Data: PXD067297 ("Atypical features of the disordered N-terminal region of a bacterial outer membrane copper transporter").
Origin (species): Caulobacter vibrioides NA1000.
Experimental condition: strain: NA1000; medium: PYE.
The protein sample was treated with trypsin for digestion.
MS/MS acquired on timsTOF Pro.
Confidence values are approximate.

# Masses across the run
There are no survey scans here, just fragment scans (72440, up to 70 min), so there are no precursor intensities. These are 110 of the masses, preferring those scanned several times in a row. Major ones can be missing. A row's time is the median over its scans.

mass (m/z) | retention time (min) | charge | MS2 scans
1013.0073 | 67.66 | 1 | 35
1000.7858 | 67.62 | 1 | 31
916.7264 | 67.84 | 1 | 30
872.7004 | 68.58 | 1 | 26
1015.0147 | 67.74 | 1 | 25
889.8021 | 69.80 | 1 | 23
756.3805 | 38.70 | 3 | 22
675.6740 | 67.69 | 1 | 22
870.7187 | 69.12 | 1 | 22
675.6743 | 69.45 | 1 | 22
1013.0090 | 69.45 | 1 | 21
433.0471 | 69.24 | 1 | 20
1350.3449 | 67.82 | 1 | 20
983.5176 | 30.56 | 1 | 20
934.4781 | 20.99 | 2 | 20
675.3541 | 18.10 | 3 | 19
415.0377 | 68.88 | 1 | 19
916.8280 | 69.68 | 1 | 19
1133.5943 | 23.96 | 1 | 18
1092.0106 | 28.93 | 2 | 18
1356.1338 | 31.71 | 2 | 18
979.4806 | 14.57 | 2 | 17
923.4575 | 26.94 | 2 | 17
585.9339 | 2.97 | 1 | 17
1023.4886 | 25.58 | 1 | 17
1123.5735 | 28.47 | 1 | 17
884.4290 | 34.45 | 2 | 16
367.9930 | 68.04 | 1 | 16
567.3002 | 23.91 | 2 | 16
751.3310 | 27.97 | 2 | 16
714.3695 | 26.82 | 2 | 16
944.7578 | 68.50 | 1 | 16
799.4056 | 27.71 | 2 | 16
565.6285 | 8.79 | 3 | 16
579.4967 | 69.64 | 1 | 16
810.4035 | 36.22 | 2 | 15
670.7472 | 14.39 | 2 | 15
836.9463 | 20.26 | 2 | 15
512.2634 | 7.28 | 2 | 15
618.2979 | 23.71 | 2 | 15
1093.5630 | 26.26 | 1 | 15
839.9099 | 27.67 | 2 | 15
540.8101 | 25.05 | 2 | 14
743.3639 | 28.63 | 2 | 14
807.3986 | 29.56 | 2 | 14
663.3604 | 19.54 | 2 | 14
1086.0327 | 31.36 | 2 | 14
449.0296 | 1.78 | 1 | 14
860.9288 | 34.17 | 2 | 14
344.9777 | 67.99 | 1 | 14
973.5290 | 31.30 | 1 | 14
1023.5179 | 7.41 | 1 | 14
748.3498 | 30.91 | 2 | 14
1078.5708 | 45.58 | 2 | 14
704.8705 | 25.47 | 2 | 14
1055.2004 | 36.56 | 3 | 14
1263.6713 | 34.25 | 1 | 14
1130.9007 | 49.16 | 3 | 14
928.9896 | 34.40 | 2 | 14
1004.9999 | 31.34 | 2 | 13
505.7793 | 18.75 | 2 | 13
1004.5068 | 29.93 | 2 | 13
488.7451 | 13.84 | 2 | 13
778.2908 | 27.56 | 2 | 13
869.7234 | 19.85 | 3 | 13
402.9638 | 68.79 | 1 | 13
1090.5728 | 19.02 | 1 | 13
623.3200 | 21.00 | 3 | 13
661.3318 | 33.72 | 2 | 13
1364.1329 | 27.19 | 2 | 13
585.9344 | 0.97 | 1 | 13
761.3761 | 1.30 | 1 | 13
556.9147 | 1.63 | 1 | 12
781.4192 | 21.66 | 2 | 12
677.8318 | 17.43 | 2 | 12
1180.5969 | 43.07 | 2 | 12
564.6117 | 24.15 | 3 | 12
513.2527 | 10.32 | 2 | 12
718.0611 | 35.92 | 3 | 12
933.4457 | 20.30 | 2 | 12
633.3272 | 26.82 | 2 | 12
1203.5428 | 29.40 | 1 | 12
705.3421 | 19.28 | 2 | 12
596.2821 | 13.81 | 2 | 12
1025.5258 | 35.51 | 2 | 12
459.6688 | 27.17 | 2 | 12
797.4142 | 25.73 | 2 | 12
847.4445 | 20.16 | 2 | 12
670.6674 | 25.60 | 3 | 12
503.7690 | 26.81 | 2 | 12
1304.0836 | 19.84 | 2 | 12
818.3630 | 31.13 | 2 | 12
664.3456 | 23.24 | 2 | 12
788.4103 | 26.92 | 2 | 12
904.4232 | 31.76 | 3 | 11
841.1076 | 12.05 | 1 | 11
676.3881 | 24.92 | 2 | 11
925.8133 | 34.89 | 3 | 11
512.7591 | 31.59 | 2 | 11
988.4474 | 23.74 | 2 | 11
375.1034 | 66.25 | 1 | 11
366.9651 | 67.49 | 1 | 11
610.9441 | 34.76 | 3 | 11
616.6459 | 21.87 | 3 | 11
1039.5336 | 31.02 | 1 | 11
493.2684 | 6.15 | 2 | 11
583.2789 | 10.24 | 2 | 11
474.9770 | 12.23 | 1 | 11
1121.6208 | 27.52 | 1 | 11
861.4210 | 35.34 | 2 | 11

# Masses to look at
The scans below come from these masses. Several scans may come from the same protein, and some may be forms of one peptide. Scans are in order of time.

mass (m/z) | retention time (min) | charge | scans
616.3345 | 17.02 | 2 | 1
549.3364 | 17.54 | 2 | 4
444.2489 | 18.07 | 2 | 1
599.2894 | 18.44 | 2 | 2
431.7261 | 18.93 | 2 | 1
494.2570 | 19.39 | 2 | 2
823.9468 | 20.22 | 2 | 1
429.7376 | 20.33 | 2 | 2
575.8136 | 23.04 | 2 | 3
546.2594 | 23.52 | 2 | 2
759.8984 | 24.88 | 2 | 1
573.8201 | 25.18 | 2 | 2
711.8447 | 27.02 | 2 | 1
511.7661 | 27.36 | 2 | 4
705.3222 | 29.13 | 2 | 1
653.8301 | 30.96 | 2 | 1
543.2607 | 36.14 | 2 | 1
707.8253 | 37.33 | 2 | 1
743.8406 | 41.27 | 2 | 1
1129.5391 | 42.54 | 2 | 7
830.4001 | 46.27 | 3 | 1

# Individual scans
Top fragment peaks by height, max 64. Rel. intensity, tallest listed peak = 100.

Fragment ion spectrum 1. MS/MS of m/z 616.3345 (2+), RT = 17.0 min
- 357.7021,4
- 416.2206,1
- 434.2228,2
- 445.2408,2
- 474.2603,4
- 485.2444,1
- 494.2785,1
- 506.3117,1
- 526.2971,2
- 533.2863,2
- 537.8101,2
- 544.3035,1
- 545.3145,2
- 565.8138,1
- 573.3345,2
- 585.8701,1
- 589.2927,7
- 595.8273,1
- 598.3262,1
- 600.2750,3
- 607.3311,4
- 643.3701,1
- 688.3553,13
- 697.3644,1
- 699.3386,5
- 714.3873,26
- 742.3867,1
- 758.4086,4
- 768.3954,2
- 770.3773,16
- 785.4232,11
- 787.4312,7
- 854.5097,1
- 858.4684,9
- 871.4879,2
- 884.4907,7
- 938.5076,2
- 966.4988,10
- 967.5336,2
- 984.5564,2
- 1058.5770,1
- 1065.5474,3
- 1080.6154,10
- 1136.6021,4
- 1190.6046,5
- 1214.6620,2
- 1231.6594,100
Annotated peaks: {"parent": 1231.6594, "y6": 688.3553, "y8": 858.4684, "y7": 787.4312, "y5": 589.2927, "b8": 758.4086, "parent-H2O^2+": 607.3311, "y4": 474.2603, "b5": 445.2408, "b6-H2O": 526.2971, "b9": 871.4879, "y11^2+": 565.8138, "b6": 544.3035, "b7": 643.3701}
ID: TGSKAVVDLEGR 0.99
Protein: TonB-dependent outer membrane receptor (CCNA_01738, A0A0H3C848)
Probably co-isolated: RAAGEDVAPVVAPAAGDKR, charge 3, m/z 617.33; its peaks: b5 485.2444, b6 600.2750, b7 699.3386, y7 714.3873, b8 770.3773, y8 785.4232, y9 884.4907, b10 966.4988, y11 1080.6154, b12 1136.6021

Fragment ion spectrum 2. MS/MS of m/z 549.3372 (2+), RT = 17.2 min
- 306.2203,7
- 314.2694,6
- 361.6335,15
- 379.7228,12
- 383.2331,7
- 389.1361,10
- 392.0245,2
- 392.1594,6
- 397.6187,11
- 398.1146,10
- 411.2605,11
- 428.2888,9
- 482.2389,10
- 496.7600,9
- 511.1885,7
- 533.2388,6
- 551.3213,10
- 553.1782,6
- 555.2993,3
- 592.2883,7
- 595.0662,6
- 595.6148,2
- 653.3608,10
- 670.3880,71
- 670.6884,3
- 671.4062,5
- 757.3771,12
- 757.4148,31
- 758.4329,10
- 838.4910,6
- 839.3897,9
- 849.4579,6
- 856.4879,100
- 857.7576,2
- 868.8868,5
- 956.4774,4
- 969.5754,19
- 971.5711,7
Annotated peaks: {"y8": 856.4879, "y6": 670.3880, "y7": 757.4148, "y9": 969.5754, "b4-NH3": 411.2605, "y6-NH3": 653.3608, "b4": 428.2888, "y8-H2O": 838.4910}
ID: KIVSPVVAER 0.90
Protein: HemY domain membrane protein (CCNA_00073, A0A0H3C3P8)

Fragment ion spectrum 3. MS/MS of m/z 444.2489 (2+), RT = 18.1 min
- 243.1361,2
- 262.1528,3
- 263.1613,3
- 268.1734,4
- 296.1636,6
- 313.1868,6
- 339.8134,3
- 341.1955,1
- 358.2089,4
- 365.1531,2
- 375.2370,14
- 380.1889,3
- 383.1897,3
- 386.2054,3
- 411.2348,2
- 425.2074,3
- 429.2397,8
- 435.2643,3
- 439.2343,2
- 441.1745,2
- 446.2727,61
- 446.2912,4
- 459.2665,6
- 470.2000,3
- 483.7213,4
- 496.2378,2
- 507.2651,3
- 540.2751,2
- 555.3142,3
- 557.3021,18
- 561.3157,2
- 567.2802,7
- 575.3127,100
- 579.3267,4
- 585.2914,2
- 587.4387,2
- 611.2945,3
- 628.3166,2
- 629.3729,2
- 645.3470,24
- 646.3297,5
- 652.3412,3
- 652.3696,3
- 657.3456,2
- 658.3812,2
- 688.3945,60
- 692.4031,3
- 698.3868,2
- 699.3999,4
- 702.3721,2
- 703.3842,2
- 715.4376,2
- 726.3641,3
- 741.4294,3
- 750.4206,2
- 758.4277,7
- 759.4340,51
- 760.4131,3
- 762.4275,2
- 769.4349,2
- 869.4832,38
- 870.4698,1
Annotated peaks: {"y5": 575.3127, "y4": 446.2727, "y6": 688.3945, "y7": 759.4340, "y5-H2O": 557.3021, "y3": 375.2370, "y4-NH3": 429.2397, "b3-NH3": 296.1636, "b3": 313.1868, "y3-NH3": 358.2089, "y7-H2O": 741.4294, "y2": 262.1528, "b4-NH3": 425.2074, "internal IE": 243.1361, "b5-NH3": 496.2378}
ID: QAIEALSR 0.99
Protein: HemY domain membrane protein (CCNA_00073, A0A0H3C3P8)

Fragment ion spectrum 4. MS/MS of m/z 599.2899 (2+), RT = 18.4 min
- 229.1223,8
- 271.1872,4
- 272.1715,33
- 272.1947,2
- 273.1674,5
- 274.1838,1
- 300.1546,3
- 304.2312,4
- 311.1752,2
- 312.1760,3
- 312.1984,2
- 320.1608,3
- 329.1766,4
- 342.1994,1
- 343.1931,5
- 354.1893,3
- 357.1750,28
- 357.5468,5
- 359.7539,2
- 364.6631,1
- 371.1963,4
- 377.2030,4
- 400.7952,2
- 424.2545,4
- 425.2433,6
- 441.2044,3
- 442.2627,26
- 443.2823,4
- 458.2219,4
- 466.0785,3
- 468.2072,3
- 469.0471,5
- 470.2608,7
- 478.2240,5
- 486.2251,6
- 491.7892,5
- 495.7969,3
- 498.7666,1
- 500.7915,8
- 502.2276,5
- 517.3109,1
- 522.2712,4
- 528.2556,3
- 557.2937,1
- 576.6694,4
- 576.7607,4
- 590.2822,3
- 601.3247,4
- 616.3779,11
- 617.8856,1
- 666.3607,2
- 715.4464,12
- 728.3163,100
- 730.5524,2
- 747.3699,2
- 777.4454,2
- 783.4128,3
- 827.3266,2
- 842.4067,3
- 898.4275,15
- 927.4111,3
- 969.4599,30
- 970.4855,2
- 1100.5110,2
Annotated peaks: {"y6": 728.3163, "y2": 272.1715, "y9": 969.4599, "b4": 357.1750, "a5": 442.2627, "y8": 898.4275, "b2": 229.1223, "b5": 470.2608, "y4": 502.2276, "b3": 300.1546, "parent-H2O^2+": 590.2822, "y8-NH3^2+": 441.2044, "y6^2+": 364.6631}
ID: VEAGIPEDDPR 0.99
Protein: K(+)-insensitive pyrophosphate-energized proton pump (hppA, Q9A8J0)

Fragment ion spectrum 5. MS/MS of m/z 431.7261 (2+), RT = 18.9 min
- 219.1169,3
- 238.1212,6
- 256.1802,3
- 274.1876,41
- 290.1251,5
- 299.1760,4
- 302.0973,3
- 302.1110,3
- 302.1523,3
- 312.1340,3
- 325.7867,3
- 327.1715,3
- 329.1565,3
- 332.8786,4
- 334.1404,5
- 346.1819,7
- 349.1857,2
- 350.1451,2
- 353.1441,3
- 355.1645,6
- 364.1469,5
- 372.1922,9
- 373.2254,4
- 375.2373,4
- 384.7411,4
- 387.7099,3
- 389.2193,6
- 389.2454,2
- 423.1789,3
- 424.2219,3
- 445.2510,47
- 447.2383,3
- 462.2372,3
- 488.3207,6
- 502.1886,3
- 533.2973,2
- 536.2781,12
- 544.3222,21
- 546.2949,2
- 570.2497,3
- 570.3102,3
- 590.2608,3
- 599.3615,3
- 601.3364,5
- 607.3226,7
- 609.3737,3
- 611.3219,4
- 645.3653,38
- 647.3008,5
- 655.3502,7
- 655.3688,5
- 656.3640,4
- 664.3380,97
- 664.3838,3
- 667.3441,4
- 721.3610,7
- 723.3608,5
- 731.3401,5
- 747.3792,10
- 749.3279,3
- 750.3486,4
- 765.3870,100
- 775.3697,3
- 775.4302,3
Annotated peaks: {"y7": 765.3870, "y6": 664.3380, "y2": 274.1876, "y4": 536.2781, "y7-H2O": 747.3792, "y3-NH3": 372.1922, "y5": 607.3226, "b3-H2O": 238.1212, "y3": 389.2193, "internal AFD": 334.1404, "b4": 327.1715}
ID: PTGAFDVR 0.99
Protein: TonB-dependent outer membrane receptor (CCNA_01738, A0A0H3C848)

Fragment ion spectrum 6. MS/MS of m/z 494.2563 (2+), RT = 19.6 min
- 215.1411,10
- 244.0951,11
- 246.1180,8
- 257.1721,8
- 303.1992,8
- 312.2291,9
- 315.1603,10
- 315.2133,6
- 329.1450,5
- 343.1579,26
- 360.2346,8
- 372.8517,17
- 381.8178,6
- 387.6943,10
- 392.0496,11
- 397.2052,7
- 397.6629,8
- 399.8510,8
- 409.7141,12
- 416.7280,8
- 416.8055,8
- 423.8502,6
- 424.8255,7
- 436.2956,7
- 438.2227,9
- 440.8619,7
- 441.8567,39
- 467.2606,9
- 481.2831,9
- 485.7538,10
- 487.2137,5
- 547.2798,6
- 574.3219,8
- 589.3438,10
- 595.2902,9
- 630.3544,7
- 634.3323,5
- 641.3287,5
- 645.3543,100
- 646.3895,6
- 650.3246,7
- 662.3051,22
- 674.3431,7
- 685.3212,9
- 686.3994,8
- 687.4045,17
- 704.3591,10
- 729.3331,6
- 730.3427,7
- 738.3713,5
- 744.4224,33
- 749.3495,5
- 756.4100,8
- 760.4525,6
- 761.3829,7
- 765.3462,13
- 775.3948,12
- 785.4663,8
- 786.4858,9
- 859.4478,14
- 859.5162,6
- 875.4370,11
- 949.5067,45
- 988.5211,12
Annotated peaks: {"y7": 645.3543, "y8": 744.4224, "b4": 343.1579, "y9": 859.4478, "b3": 244.0951, "parent-NH3^2+": 485.7538, "b8": 685.3212, "y3": 303.1992, "internal DVGG": 329.1450}
ID: GADVGGDLVGK 0.45 / another sequence or form 0.55
Protein: K(+)-insensitive pyrophosphate-energized proton pump (hppA, Q9A8J0), if the peptide is right

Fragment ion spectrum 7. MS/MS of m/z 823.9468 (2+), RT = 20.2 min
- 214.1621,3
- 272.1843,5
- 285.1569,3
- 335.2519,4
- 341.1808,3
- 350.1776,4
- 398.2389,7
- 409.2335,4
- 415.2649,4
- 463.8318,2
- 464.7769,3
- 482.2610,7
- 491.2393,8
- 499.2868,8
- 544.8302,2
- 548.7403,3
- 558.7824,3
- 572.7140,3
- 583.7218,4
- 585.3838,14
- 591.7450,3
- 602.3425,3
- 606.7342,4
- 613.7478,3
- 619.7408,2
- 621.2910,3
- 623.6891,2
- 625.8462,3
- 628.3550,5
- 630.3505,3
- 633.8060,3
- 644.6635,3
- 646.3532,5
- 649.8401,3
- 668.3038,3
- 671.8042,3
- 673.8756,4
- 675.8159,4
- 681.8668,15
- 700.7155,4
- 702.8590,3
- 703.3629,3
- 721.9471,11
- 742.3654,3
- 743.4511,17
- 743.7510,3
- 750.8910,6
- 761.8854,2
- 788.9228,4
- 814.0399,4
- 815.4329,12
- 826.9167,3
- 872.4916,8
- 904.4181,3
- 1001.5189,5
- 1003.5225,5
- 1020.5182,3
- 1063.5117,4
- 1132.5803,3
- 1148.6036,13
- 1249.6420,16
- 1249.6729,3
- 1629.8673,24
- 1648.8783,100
Annotated peaks: {"y6": 743.4511, "y10": 1249.6420, "y11^2+": 681.8668, "y4": 585.3838, "y9": 1148.6036, "parent-NH3^2+": 815.4329, "b5": 499.2868, "y7": 872.4916, "b4": 398.2389, "b5-NH3": 482.2610, "b13^2+": 750.8910, "b6": 646.3532, "b3": 285.1569}
ID: ANVLTFEEGTPK[Carbamidomethyl]RK 0.70 / another sequence or form 0.30
Protein: TonB-dependent outer membrane receptor (CCNA_01738, A0A0H3C848), if the peptide is right

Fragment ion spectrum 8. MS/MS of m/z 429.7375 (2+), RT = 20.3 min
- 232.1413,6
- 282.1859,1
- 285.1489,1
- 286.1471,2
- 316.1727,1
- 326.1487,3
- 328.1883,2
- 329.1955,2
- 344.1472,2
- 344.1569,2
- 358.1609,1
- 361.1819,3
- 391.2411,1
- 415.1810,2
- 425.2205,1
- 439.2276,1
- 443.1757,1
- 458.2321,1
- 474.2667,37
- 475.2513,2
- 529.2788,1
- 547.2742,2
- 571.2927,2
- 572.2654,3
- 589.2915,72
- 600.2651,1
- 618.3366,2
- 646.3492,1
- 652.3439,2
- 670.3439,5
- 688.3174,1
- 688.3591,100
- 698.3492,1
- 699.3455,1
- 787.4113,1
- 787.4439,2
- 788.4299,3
Relative to scan 1, this peptide measures about 373.19 Da lighter. Recurring here: that scan's y4, y5 and y6.
Annotated peaks: {"y6": 688.3591, "y5": 589.2915, "y4": 474.2667, "y2": 232.1413, "y6-H2O": 670.3439, "y5-NH3": 572.2654, "y3": 361.1819, "internal DLEG": 415.1810, "internal VDL": 328.1883, "y5-H2O": 571.2927, "y3-NH3": 344.1569, "y5-H2O^2+": 286.1471, "internal DLE": 358.1609}
ID: AVVDLEGR 0.99
Protein: TonB-dependent outer membrane receptor (CCNA_01738, A0A0H3C848)

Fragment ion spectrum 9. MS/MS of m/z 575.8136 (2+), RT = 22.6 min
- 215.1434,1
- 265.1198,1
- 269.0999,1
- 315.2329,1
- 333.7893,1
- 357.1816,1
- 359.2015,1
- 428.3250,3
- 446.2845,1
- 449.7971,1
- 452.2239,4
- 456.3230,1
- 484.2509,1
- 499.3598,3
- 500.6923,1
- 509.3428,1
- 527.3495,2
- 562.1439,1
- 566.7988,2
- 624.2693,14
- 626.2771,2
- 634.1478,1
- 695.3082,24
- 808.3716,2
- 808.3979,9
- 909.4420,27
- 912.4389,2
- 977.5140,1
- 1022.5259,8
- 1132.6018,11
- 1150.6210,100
Annotated peaks: {"parent": 1150.6210, "y8": 909.4420, "y6": 695.3082, "y5": 624.2693, "y7": 808.3979, "y9": 1022.5259, "y3": 452.2239, "a5": 499.3598, "a4": 428.3250, "parent-H2O^2+": 566.7988, "b5": 527.3495, "b4": 456.3230, "b5-H2O": 509.3428, "a3": 315.2329}
ID: KITLAGDW[Trp->Kynurenin]SR 0.85 / another sequence or form 0.15
Protein: TonB-dependent outer membrane receptor (CCNA_01738, A0A0H3C848)

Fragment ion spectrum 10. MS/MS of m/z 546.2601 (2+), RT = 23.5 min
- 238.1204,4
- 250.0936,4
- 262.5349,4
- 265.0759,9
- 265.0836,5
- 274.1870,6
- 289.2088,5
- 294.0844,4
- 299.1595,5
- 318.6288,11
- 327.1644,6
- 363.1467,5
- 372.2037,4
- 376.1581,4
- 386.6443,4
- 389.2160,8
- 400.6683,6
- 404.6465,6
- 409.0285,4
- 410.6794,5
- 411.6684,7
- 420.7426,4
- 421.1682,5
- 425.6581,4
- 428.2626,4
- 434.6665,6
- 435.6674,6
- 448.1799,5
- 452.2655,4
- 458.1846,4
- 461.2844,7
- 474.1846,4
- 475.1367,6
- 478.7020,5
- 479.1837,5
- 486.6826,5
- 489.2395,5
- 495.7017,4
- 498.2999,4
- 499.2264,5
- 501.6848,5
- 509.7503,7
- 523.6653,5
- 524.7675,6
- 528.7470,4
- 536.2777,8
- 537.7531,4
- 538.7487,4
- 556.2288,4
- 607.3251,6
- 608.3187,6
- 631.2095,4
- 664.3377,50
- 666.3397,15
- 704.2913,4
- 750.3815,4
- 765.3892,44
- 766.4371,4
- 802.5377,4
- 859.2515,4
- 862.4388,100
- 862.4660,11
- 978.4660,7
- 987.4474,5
Relative to scan 5, this peptide measures about 229.07 Da heavier. Shared peaks include that scan's y2, y3, y4, y5, y6 and y7. Shifted by that mass: scan 5's b4 to 556.2288 (b6 here).
Annotated peaks: {"y8": 862.4388, "y6": 664.3377, "y7": 765.3892, "y4": 536.2777, "y3": 389.2160, "internal PTGA": 327.1644, "y5": 607.3251, "y2": 274.1870, "y9^2+": 489.2395, "b6": 556.2288, "parent-NH3^2+": 537.7531}
ID: NDPTGAFDVR 0.99
Protein: TonB-dependent outer membrane receptor (CCNA_01738, A0A0H3C848)

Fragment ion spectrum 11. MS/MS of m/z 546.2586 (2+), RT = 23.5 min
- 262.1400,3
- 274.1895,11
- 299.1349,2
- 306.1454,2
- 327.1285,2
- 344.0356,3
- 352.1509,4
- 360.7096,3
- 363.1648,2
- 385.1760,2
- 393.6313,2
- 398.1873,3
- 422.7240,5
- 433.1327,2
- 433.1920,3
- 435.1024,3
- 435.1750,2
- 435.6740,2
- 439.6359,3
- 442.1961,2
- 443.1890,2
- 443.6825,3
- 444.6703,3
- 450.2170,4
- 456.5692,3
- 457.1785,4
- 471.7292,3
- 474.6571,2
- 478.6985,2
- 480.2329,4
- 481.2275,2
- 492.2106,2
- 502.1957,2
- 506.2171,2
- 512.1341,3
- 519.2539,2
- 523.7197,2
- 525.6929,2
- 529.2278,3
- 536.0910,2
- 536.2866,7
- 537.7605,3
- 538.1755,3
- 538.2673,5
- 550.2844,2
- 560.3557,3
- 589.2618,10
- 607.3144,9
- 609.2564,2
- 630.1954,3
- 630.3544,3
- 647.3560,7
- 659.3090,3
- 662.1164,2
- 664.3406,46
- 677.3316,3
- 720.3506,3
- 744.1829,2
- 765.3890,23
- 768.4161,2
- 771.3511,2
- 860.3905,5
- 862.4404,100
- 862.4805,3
The same precursor as scan 10 and at about the same time. Shared peaks include that scan's y2, y4, y5, y6, y7 and y8.
Annotated peaks: {"y8": 862.4404, "y6": 664.3406, "y7": 765.3890, "y2": 274.1895, "internal PTGAFD": 589.2618, "y5": 607.3144, "y4": 536.2866, "y8-H2O^2+": 422.7240, "y9-H2O^2+": 480.2329, "b3": 327.1285, "a3": 299.1349, "y4-NH3": 519.2539}
ID: NDPTGAFDVR 0.99
Protein: TonB-dependent outer membrane receptor (CCNA_01738, A0A0H3C848)

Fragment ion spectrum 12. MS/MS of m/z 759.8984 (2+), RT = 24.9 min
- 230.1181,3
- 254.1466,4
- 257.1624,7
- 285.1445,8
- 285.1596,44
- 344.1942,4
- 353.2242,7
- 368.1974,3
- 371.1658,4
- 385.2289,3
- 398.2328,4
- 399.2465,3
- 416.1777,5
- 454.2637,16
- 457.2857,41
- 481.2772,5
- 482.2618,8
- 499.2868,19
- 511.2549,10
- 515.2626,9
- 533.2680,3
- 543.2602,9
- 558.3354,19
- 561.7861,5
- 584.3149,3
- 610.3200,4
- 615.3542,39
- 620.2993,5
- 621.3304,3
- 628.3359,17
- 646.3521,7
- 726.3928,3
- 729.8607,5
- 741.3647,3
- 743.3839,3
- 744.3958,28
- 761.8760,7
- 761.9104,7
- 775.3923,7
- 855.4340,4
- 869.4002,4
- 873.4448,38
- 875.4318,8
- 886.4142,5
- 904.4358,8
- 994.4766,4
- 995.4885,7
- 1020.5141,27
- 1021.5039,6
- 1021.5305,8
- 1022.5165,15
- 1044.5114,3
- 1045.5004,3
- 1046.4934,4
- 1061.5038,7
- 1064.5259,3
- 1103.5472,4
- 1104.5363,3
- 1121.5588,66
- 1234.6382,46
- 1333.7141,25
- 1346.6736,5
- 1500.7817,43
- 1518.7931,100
Annotated peaks: {"parent": 1518.7931, "y9": 1121.5588, "y10": 1234.6382, "b3": 285.1596, "y3": 457.2857, "y5": 615.3542, "y7": 873.4448, "y6": 744.3958, "y8": 1020.5141, "y11": 1333.7141, "b5": 499.2868, "y4": 558.3354, "b6-H2O": 628.3359, "b5-NH3": 482.2618, "b8": 904.4358, "a3": 257.1624, "b6": 646.3521, "b7": 775.3923, "b5-H2O": 481.2772, "b8-H2O": 886.4142, "y9-H2O": 1103.5472, "y7-H2O": 855.4340, "b4": 398.2328, "y9-NH3": 1104.5363, "b10-H2O": 1044.5114, "y6-H2O": 726.3928}
ID: ANVLTFEEGTPK[Carbamidomethyl]R 0.70 / another sequence or form 0.30
Protein: TonB-dependent outer membrane receptor (CCNA_01738, A0A0H3C848), if the peptide is right

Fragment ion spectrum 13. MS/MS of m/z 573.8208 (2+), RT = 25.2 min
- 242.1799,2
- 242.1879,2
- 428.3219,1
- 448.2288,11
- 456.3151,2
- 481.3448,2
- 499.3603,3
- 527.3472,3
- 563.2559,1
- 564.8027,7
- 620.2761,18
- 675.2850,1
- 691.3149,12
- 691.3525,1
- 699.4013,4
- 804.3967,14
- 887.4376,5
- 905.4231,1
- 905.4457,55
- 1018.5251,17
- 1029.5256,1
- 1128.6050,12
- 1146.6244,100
Against scan 9, the neutral mass is about 3.99 Da lighter. Recurring here: scan 9's b4. Moved by the same mass: that scan's y3 to 448.2288, y5 to 620.2761, y6 to 691.3149, y7 to 804.3967, y8 to 905.4457.
Annotated peaks: {"parent": 1146.6244, "y8": 905.4457, "y5": 620.2761, "y9": 1018.5251, "y7": 804.3967, "y6": 691.3149, "y3": 448.2288, "y8-H2O": 887.4376, "b7": 699.4013, "b2": 242.1879, "b4": 456.3151, "y4": 563.2559, "a4": 428.3219}
ID: KITLAGDWSR 0.90
Protein: TonB-dependent outer membrane receptor (CCNA_01738, A0A0H3C848)

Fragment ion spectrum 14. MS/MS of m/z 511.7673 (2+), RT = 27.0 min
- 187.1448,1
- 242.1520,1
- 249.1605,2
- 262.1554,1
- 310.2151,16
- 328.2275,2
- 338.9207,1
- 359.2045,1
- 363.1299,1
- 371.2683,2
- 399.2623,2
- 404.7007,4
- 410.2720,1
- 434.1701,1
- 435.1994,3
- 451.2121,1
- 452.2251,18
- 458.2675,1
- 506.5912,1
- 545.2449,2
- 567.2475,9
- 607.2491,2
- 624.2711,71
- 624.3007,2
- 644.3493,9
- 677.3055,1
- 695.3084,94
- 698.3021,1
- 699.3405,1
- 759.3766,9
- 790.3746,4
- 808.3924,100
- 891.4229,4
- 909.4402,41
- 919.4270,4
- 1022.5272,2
Compared with scan 9, this peptide measures about 128.09 Da lighter. Recurring here: scan 9's y3, y5, y6, y7 and y8. Moved by the same mass: scan 9's b4 to 328.2275 (b3 here), b5 to 399.2623 (b4 here).
Annotated peaks: {"y7": 808.3924, "y6": 695.3084, "y5": 624.2711, "y8": 909.4402, "y3": 452.2251, "b3-H2O": 310.2151, "y4": 567.2475, "y8-H2O": 891.4229, "y7^2+": 404.7007, "y7-H2O": 790.3746, "y3-NH3": 435.1994, "parent": 1022.5272, "b3": 328.2275, "y5-NH3": 607.2491, "b4": 399.2623, "internal GDW[Trp->Kynurenin]": 363.1299, "y6-H2O": 677.3055, "a2": 187.1448}
ID: ITLAGDW[Trp->Kynurenin]SR 0.90
Protein: TonB-dependent outer membrane receptor (CCNA_01738, A0A0H3C848)

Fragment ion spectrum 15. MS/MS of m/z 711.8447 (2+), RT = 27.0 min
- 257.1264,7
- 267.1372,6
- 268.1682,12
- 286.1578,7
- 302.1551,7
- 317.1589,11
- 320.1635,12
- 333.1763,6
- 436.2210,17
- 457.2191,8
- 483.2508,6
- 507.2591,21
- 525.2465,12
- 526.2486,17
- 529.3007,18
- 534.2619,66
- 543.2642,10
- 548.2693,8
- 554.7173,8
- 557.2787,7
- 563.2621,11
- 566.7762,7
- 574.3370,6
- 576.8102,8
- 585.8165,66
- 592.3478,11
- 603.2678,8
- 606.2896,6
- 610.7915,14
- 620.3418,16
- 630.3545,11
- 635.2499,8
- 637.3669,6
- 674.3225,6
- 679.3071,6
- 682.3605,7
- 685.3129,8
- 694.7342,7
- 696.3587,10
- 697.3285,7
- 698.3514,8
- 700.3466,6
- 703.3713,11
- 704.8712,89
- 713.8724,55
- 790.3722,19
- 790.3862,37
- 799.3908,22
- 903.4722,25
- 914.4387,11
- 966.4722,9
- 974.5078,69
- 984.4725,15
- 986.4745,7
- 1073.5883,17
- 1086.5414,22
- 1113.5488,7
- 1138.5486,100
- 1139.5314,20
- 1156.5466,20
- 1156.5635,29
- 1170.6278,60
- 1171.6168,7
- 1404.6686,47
Annotated peaks: {"b12-H2O": 1138.5486, "b12": 1156.5635, "b8": 799.3908, "b12-NH3": 1139.5314, "b10": 984.4725, "y3-H2O": 320.1635, "b10-H2O": 966.4722, "b7": 698.3514, "y6-H2O": 606.2896, "y2": 267.1372, "b5": 483.2508}
ID: TPANVNTTNATAFT 0.85 / another sequence or form 0.15
Protein: TonB-dependent outer membrane receptor (CCNA_01738, A0A0H3C848)

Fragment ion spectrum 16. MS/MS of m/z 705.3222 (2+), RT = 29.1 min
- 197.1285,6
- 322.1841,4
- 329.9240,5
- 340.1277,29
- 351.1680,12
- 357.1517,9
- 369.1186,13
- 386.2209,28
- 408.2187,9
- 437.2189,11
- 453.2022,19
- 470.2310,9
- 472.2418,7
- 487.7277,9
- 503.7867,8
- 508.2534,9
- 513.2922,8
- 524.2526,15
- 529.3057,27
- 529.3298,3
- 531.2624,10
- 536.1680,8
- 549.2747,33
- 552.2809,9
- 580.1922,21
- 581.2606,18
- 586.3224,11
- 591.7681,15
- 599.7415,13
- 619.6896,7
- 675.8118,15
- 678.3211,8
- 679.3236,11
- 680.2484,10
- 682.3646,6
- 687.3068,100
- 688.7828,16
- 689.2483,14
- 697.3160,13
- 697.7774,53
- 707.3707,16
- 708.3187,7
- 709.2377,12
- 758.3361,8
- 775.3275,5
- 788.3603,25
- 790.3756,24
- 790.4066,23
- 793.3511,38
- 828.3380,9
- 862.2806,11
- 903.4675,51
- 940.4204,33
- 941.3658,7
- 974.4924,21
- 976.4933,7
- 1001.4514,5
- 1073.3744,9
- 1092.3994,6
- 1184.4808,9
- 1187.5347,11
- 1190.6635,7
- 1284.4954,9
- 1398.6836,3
Annotated peaks: {"y6": 793.3511, "y7": 940.4204, "y4": 549.2747, "b4-NH3": 340.1277, "y3": 386.2209, "b5-NH3": 453.2022, "b4": 357.1517, "b5": 470.2310, "y5": 678.3211, "y6-H2O": 775.3275}
ID: GANNLFDEYPNR 0.99
Protein: TonB-dependent outer membrane receptor (CCNA_01738, A0A0H3C848)

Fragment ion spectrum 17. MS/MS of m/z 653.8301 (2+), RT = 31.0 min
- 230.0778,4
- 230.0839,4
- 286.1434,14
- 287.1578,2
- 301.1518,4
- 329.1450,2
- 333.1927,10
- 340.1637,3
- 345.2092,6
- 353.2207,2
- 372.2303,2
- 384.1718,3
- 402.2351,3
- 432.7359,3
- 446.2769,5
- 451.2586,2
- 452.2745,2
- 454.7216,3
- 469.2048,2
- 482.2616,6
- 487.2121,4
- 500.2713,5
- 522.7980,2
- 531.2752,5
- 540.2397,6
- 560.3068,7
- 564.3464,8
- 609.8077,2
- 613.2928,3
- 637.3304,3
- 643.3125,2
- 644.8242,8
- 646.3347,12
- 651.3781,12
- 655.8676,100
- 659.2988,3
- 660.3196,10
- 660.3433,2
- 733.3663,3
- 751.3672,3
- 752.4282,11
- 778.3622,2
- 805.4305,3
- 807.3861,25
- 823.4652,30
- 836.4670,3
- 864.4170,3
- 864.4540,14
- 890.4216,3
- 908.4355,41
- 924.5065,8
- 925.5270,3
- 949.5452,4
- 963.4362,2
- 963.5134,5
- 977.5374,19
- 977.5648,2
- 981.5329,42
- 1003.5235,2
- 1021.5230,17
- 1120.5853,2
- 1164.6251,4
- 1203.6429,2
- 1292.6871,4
Annotated peaks: {"y8": 908.4355, "y7": 807.3861, "y9": 1021.5230, "b3": 286.1434, "y6": 660.3196, "parent-H2O^2+": 644.8242, "b5-H2O": 482.2616, "y3": 345.2092, "b5": 500.2713, "y5": 531.2752, "y8-H2O": 890.4216, "y8^2+": 454.7216, "y4": 402.2351, "y10": 1120.5853, "y11-NH3^2+": 609.8077, "y9-H2O": 1003.5235}
ID: AN[Deamidated]VLTFEEGTPK 0.98
Protein: TonB-dependent outer membrane receptor (CCNA_01738, A0A0H3C848)

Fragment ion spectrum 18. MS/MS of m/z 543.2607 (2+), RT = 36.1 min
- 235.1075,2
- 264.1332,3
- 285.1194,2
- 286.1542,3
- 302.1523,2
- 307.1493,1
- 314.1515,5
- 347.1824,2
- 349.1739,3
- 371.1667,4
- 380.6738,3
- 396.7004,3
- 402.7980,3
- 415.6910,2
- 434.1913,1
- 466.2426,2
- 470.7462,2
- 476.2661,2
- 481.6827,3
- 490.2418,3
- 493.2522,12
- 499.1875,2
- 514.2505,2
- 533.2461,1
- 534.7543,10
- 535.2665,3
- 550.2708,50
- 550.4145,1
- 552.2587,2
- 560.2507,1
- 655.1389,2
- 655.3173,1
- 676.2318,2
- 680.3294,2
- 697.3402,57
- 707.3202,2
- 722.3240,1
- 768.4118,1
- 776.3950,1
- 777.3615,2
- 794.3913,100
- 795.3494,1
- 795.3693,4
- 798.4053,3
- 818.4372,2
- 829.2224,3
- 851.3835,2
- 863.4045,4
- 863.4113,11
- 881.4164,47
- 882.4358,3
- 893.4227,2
Annotated peaks: {"y7": 794.3913, "y6": 697.3402, "y5": 550.2708, "y8": 881.4164, "y4": 493.2522, "y8-H2O": 863.4113, "b4-H2O": 371.1667, "y6^2+": 349.1739, "a3": 264.1332, "internal FS": 235.1075, "y7-NH3": 777.3615, "b7-H2O": 722.3240, "y5-NH3": 533.2461}
ID: GFSPFGFNGR 0.99
Protein: TonB-dependent outer membrane receptor (CCNA_01738, A0A0H3C848)

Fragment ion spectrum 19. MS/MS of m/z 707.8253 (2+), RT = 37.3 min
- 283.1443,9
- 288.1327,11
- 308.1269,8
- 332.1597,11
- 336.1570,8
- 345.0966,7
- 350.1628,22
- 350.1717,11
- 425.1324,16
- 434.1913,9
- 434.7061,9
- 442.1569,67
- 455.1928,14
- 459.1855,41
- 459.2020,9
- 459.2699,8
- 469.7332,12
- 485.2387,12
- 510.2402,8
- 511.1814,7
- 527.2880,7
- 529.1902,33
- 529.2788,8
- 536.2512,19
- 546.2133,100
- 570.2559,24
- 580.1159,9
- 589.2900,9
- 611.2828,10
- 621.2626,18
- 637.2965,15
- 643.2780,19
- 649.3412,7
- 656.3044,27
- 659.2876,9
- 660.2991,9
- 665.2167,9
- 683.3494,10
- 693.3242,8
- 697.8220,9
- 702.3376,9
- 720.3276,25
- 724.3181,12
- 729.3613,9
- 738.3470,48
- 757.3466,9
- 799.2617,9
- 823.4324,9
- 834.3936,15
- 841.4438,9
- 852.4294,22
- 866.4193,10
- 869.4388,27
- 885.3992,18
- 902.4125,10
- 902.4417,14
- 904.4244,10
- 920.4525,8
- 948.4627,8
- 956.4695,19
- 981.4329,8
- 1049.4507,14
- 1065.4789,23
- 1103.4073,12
Annotated peaks: {"y5": 546.2133, "y4-NH3": 442.1569, "b7-H2O": 738.3470, "y4": 459.1855, "y5-NH3": 529.1902, "b8": 869.4388, "b5": 570.2559, "y10": 1065.4789, "b9": 956.4695, "y9-NH3": 885.3992, "internal FYGS": 455.1928, "b3-H2O": 332.1597, "b3": 350.1717, "y9": 902.4125, "a8": 841.4438, "y6": 659.2876}
ID: TTFYGSVLSPNND 0.99
Protein: TonB-dependent outer membrane receptor (CCNA_01738, A0A0H3C848)

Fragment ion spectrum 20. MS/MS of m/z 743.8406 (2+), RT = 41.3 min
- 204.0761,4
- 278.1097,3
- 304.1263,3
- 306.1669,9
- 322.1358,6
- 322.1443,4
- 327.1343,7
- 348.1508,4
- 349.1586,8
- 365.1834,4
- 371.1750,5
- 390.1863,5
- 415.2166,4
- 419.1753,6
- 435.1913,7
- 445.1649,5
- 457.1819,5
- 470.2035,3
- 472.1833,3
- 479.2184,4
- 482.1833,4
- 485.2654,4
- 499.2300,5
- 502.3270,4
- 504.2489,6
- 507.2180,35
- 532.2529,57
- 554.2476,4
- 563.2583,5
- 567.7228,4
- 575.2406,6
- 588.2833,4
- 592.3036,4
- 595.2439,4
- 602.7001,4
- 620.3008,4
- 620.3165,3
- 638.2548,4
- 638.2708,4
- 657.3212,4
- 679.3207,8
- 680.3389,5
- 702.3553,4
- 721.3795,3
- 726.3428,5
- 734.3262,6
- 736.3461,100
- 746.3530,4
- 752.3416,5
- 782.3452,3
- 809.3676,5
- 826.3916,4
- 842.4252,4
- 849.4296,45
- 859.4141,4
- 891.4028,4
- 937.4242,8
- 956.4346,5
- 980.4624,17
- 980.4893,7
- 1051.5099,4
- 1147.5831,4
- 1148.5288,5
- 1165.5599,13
Annotated peaks: {"y6": 736.3461, "y4": 532.2529, "y7": 849.4296, "b5": 507.2180, "y8": 980.4624, "y10": 1165.5599, "y5": 679.3207, "b9-H2O": 937.4242, "b3": 322.1358, "b7-NH3": 734.3262, "y10-NH3": 1148.5288, "b6": 638.2548, "y9": 1051.5099, "b3-H2O": 304.1263}
ID: SAYNAMLGFPEMR 0.99
Protein: HemY domain membrane protein (CCNA_00073, A0A0H3C3P8)

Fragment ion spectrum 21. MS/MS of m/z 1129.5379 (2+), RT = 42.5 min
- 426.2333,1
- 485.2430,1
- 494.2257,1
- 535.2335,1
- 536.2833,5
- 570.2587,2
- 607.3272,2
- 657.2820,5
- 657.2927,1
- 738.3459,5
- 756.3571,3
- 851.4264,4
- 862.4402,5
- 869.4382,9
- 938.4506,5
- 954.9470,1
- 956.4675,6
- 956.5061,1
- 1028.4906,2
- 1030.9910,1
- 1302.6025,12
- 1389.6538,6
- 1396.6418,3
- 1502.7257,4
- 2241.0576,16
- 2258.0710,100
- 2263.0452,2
Relative to scan 19, the neutral mass is about 843.43 Da heavier. Recurring here: that scan's b5, b8 and b9. Shifted by that mass: scan 19's y4 to 1302.6025 (y12 here), y5 to 1389.6538 (y13 here), y6 to 1502.7257 (y14 here).
Annotated peaks: {"parent": 2258.0710, "y12": 1302.6025, "b8": 869.4382, "y13": 1389.6538, "b9": 956.4675, "b9-H2O": 938.4506, "y8": 862.4402, "b7-H2O": 738.3459, "y4": 536.2833, "b8-H2O": 851.4264, "y14": 1502.7257, "b7": 756.3571, "b13": 1396.6418, "y19^2+": 1028.4906, "b5": 570.2587, "y5": 607.3272, "b6": 657.2927, "y18^2+": 954.9470}
ID: TTFYGSVLSPNNDPTGAFDVR 0.99
Protein: TonB-dependent outer membrane receptor (CCNA_01738, A0A0H3C848)

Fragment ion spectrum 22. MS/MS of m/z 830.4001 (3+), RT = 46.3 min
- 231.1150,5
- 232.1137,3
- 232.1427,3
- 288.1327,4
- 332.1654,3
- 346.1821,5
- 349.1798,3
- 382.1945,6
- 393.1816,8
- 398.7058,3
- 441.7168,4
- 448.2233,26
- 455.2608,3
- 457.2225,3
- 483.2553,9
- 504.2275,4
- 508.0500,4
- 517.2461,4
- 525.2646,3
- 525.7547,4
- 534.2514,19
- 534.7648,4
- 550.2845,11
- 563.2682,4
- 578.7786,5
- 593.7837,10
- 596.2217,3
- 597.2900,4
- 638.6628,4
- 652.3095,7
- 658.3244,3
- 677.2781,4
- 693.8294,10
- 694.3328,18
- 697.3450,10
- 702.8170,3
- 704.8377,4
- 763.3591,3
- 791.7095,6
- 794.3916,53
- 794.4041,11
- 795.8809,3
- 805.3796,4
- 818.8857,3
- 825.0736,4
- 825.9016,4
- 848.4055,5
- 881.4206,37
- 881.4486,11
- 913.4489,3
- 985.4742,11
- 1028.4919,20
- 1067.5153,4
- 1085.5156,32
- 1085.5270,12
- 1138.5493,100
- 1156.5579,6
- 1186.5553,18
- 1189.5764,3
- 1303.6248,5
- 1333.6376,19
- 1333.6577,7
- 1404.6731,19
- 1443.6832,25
Against scan 15, this peptide measures about 1066.50 Da heavier. Shared peaks include that scan's b5 and b12. Moved by the same mass: scan 15's y2 to 1333.6376 (y12 here).
Annotated peaks: {"b12-H2O": 1138.5493, "y7": 794.3916, "y8": 881.4206, "y10": 1085.5156, "b15-H2O": 1443.6832, "y9": 1028.4919, "y12": 1333.6376, "y10-H2O^2+": 534.2514, "b14": 1404.6731, "y13-NH3^2+": 694.3328, "y11": 1186.5553, "b11": 1085.5270, "y6": 697.3450, "y11^2+": 593.7837, "y13-H2O^2+": 693.8294, "b5": 483.2553, "b12": 1156.5579, "y3": 346.1821, "b13": 1303.6248, "b6": 597.2900, "b11-H2O": 1067.5153, "y6^2+": 349.1798, "a5": 455.2608, "b9": 913.4489, "y2": 232.1427, "y12-H2O^2+": 658.3244}
ID: TPANVNTTNATAFTGFSPFGFNGR 0.99
Protein: TonB-dependent outer membrane receptor (CCNA_01738, A0A0H3C848)

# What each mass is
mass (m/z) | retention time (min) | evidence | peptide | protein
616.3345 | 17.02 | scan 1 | TGSKAVVDLEGR | TonB-dependent outer membrane receptor (A0A0H3C848)
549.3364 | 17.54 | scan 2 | KIVSPVVAER | HemY domain membrane protein (A0A0H3C3P8)
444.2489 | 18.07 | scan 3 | QAIEALSR | HemY domain membrane protein (A0A0H3C3P8)
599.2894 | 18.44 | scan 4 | VEAGIPEDDPR | hppA
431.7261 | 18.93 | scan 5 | PTGAFDVR | TonB-dependent outer membrane receptor (A0A0H3C848)
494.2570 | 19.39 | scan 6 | GADVGGDLVGK (only a guess) | hppA, if the peptide is right
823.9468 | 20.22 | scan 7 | ANVLTFEEGTPK[Carbamidomethyl]RK (uncertain) | TonB-dependent outer membrane receptor (A0A0H3C848), if the peptide is right
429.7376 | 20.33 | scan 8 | AVVDLEGR | TonB-dependent outer membrane receptor (A0A0H3C848)
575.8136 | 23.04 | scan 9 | KITLAGDW[Trp->Kynurenin]SR | TonB-dependent outer membrane receptor (A0A0H3C848)
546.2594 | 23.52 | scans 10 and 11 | NDPTGAFDVR | TonB-dependent outer membrane receptor (A0A0H3C848)
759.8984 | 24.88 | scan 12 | ANVLTFEEGTPK[Carbamidomethyl]R (uncertain) | TonB-dependent outer membrane receptor (A0A0H3C848), if the peptide is right
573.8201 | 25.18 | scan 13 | KITLAGDWSR | TonB-dependent outer membrane receptor (A0A0H3C848)
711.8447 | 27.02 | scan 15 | TPANVNTTNATAFT | TonB-dependent outer membrane receptor (A0A0H3C848)
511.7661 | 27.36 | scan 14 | ITLAGDW[Trp->Kynurenin]SR | TonB-dependent outer membrane receptor (A0A0H3C848)
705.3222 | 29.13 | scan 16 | GANNLFDEYPNR | TonB-dependent outer membrane receptor (A0A0H3C848)
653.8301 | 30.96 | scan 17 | AN[Deamidated]VLTFEEGTPK | TonB-dependent outer membrane receptor (A0A0H3C848)
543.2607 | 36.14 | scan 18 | GFSPFGFNGR | TonB-dependent outer membrane receptor (A0A0H3C848)
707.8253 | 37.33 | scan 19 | TTFYGSVLSPNND | TonB-dependent outer membrane receptor (A0A0H3C848)
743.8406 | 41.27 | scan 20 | SAYNAMLGFPEMR | HemY domain membrane protein (A0A0H3C3P8)
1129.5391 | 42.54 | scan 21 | TTFYGSVLSPNNDPTGAFDVR | TonB-dependent outer membrane receptor (A0A0H3C848)
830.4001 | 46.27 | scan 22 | TPANVNTTNATAFTGFSPFGFNGR | TonB-dependent outer membrane receptor (A0A0H3C848)

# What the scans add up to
- Scans 1, 5, 8, 9, 10, 11, 13, 14, 15, 16, 17, 18, 19, 21 and 22: 13 peptides of TonB-dependent outer membrane receptor (CCNA_01738, A0A0H3C848). These scans cover residues 689-700, 702-711, 720-752 and 764-799 of its 809 residues. Scans 7 and 12 may belong here too.
- Scans 2, 3 and 20: 3 peptides of HemY domain membrane protein (CCNA_00073, A0A0H3C3P8). These scans cover residues 83-90, 140-152 and 217-226 of its 511 residues.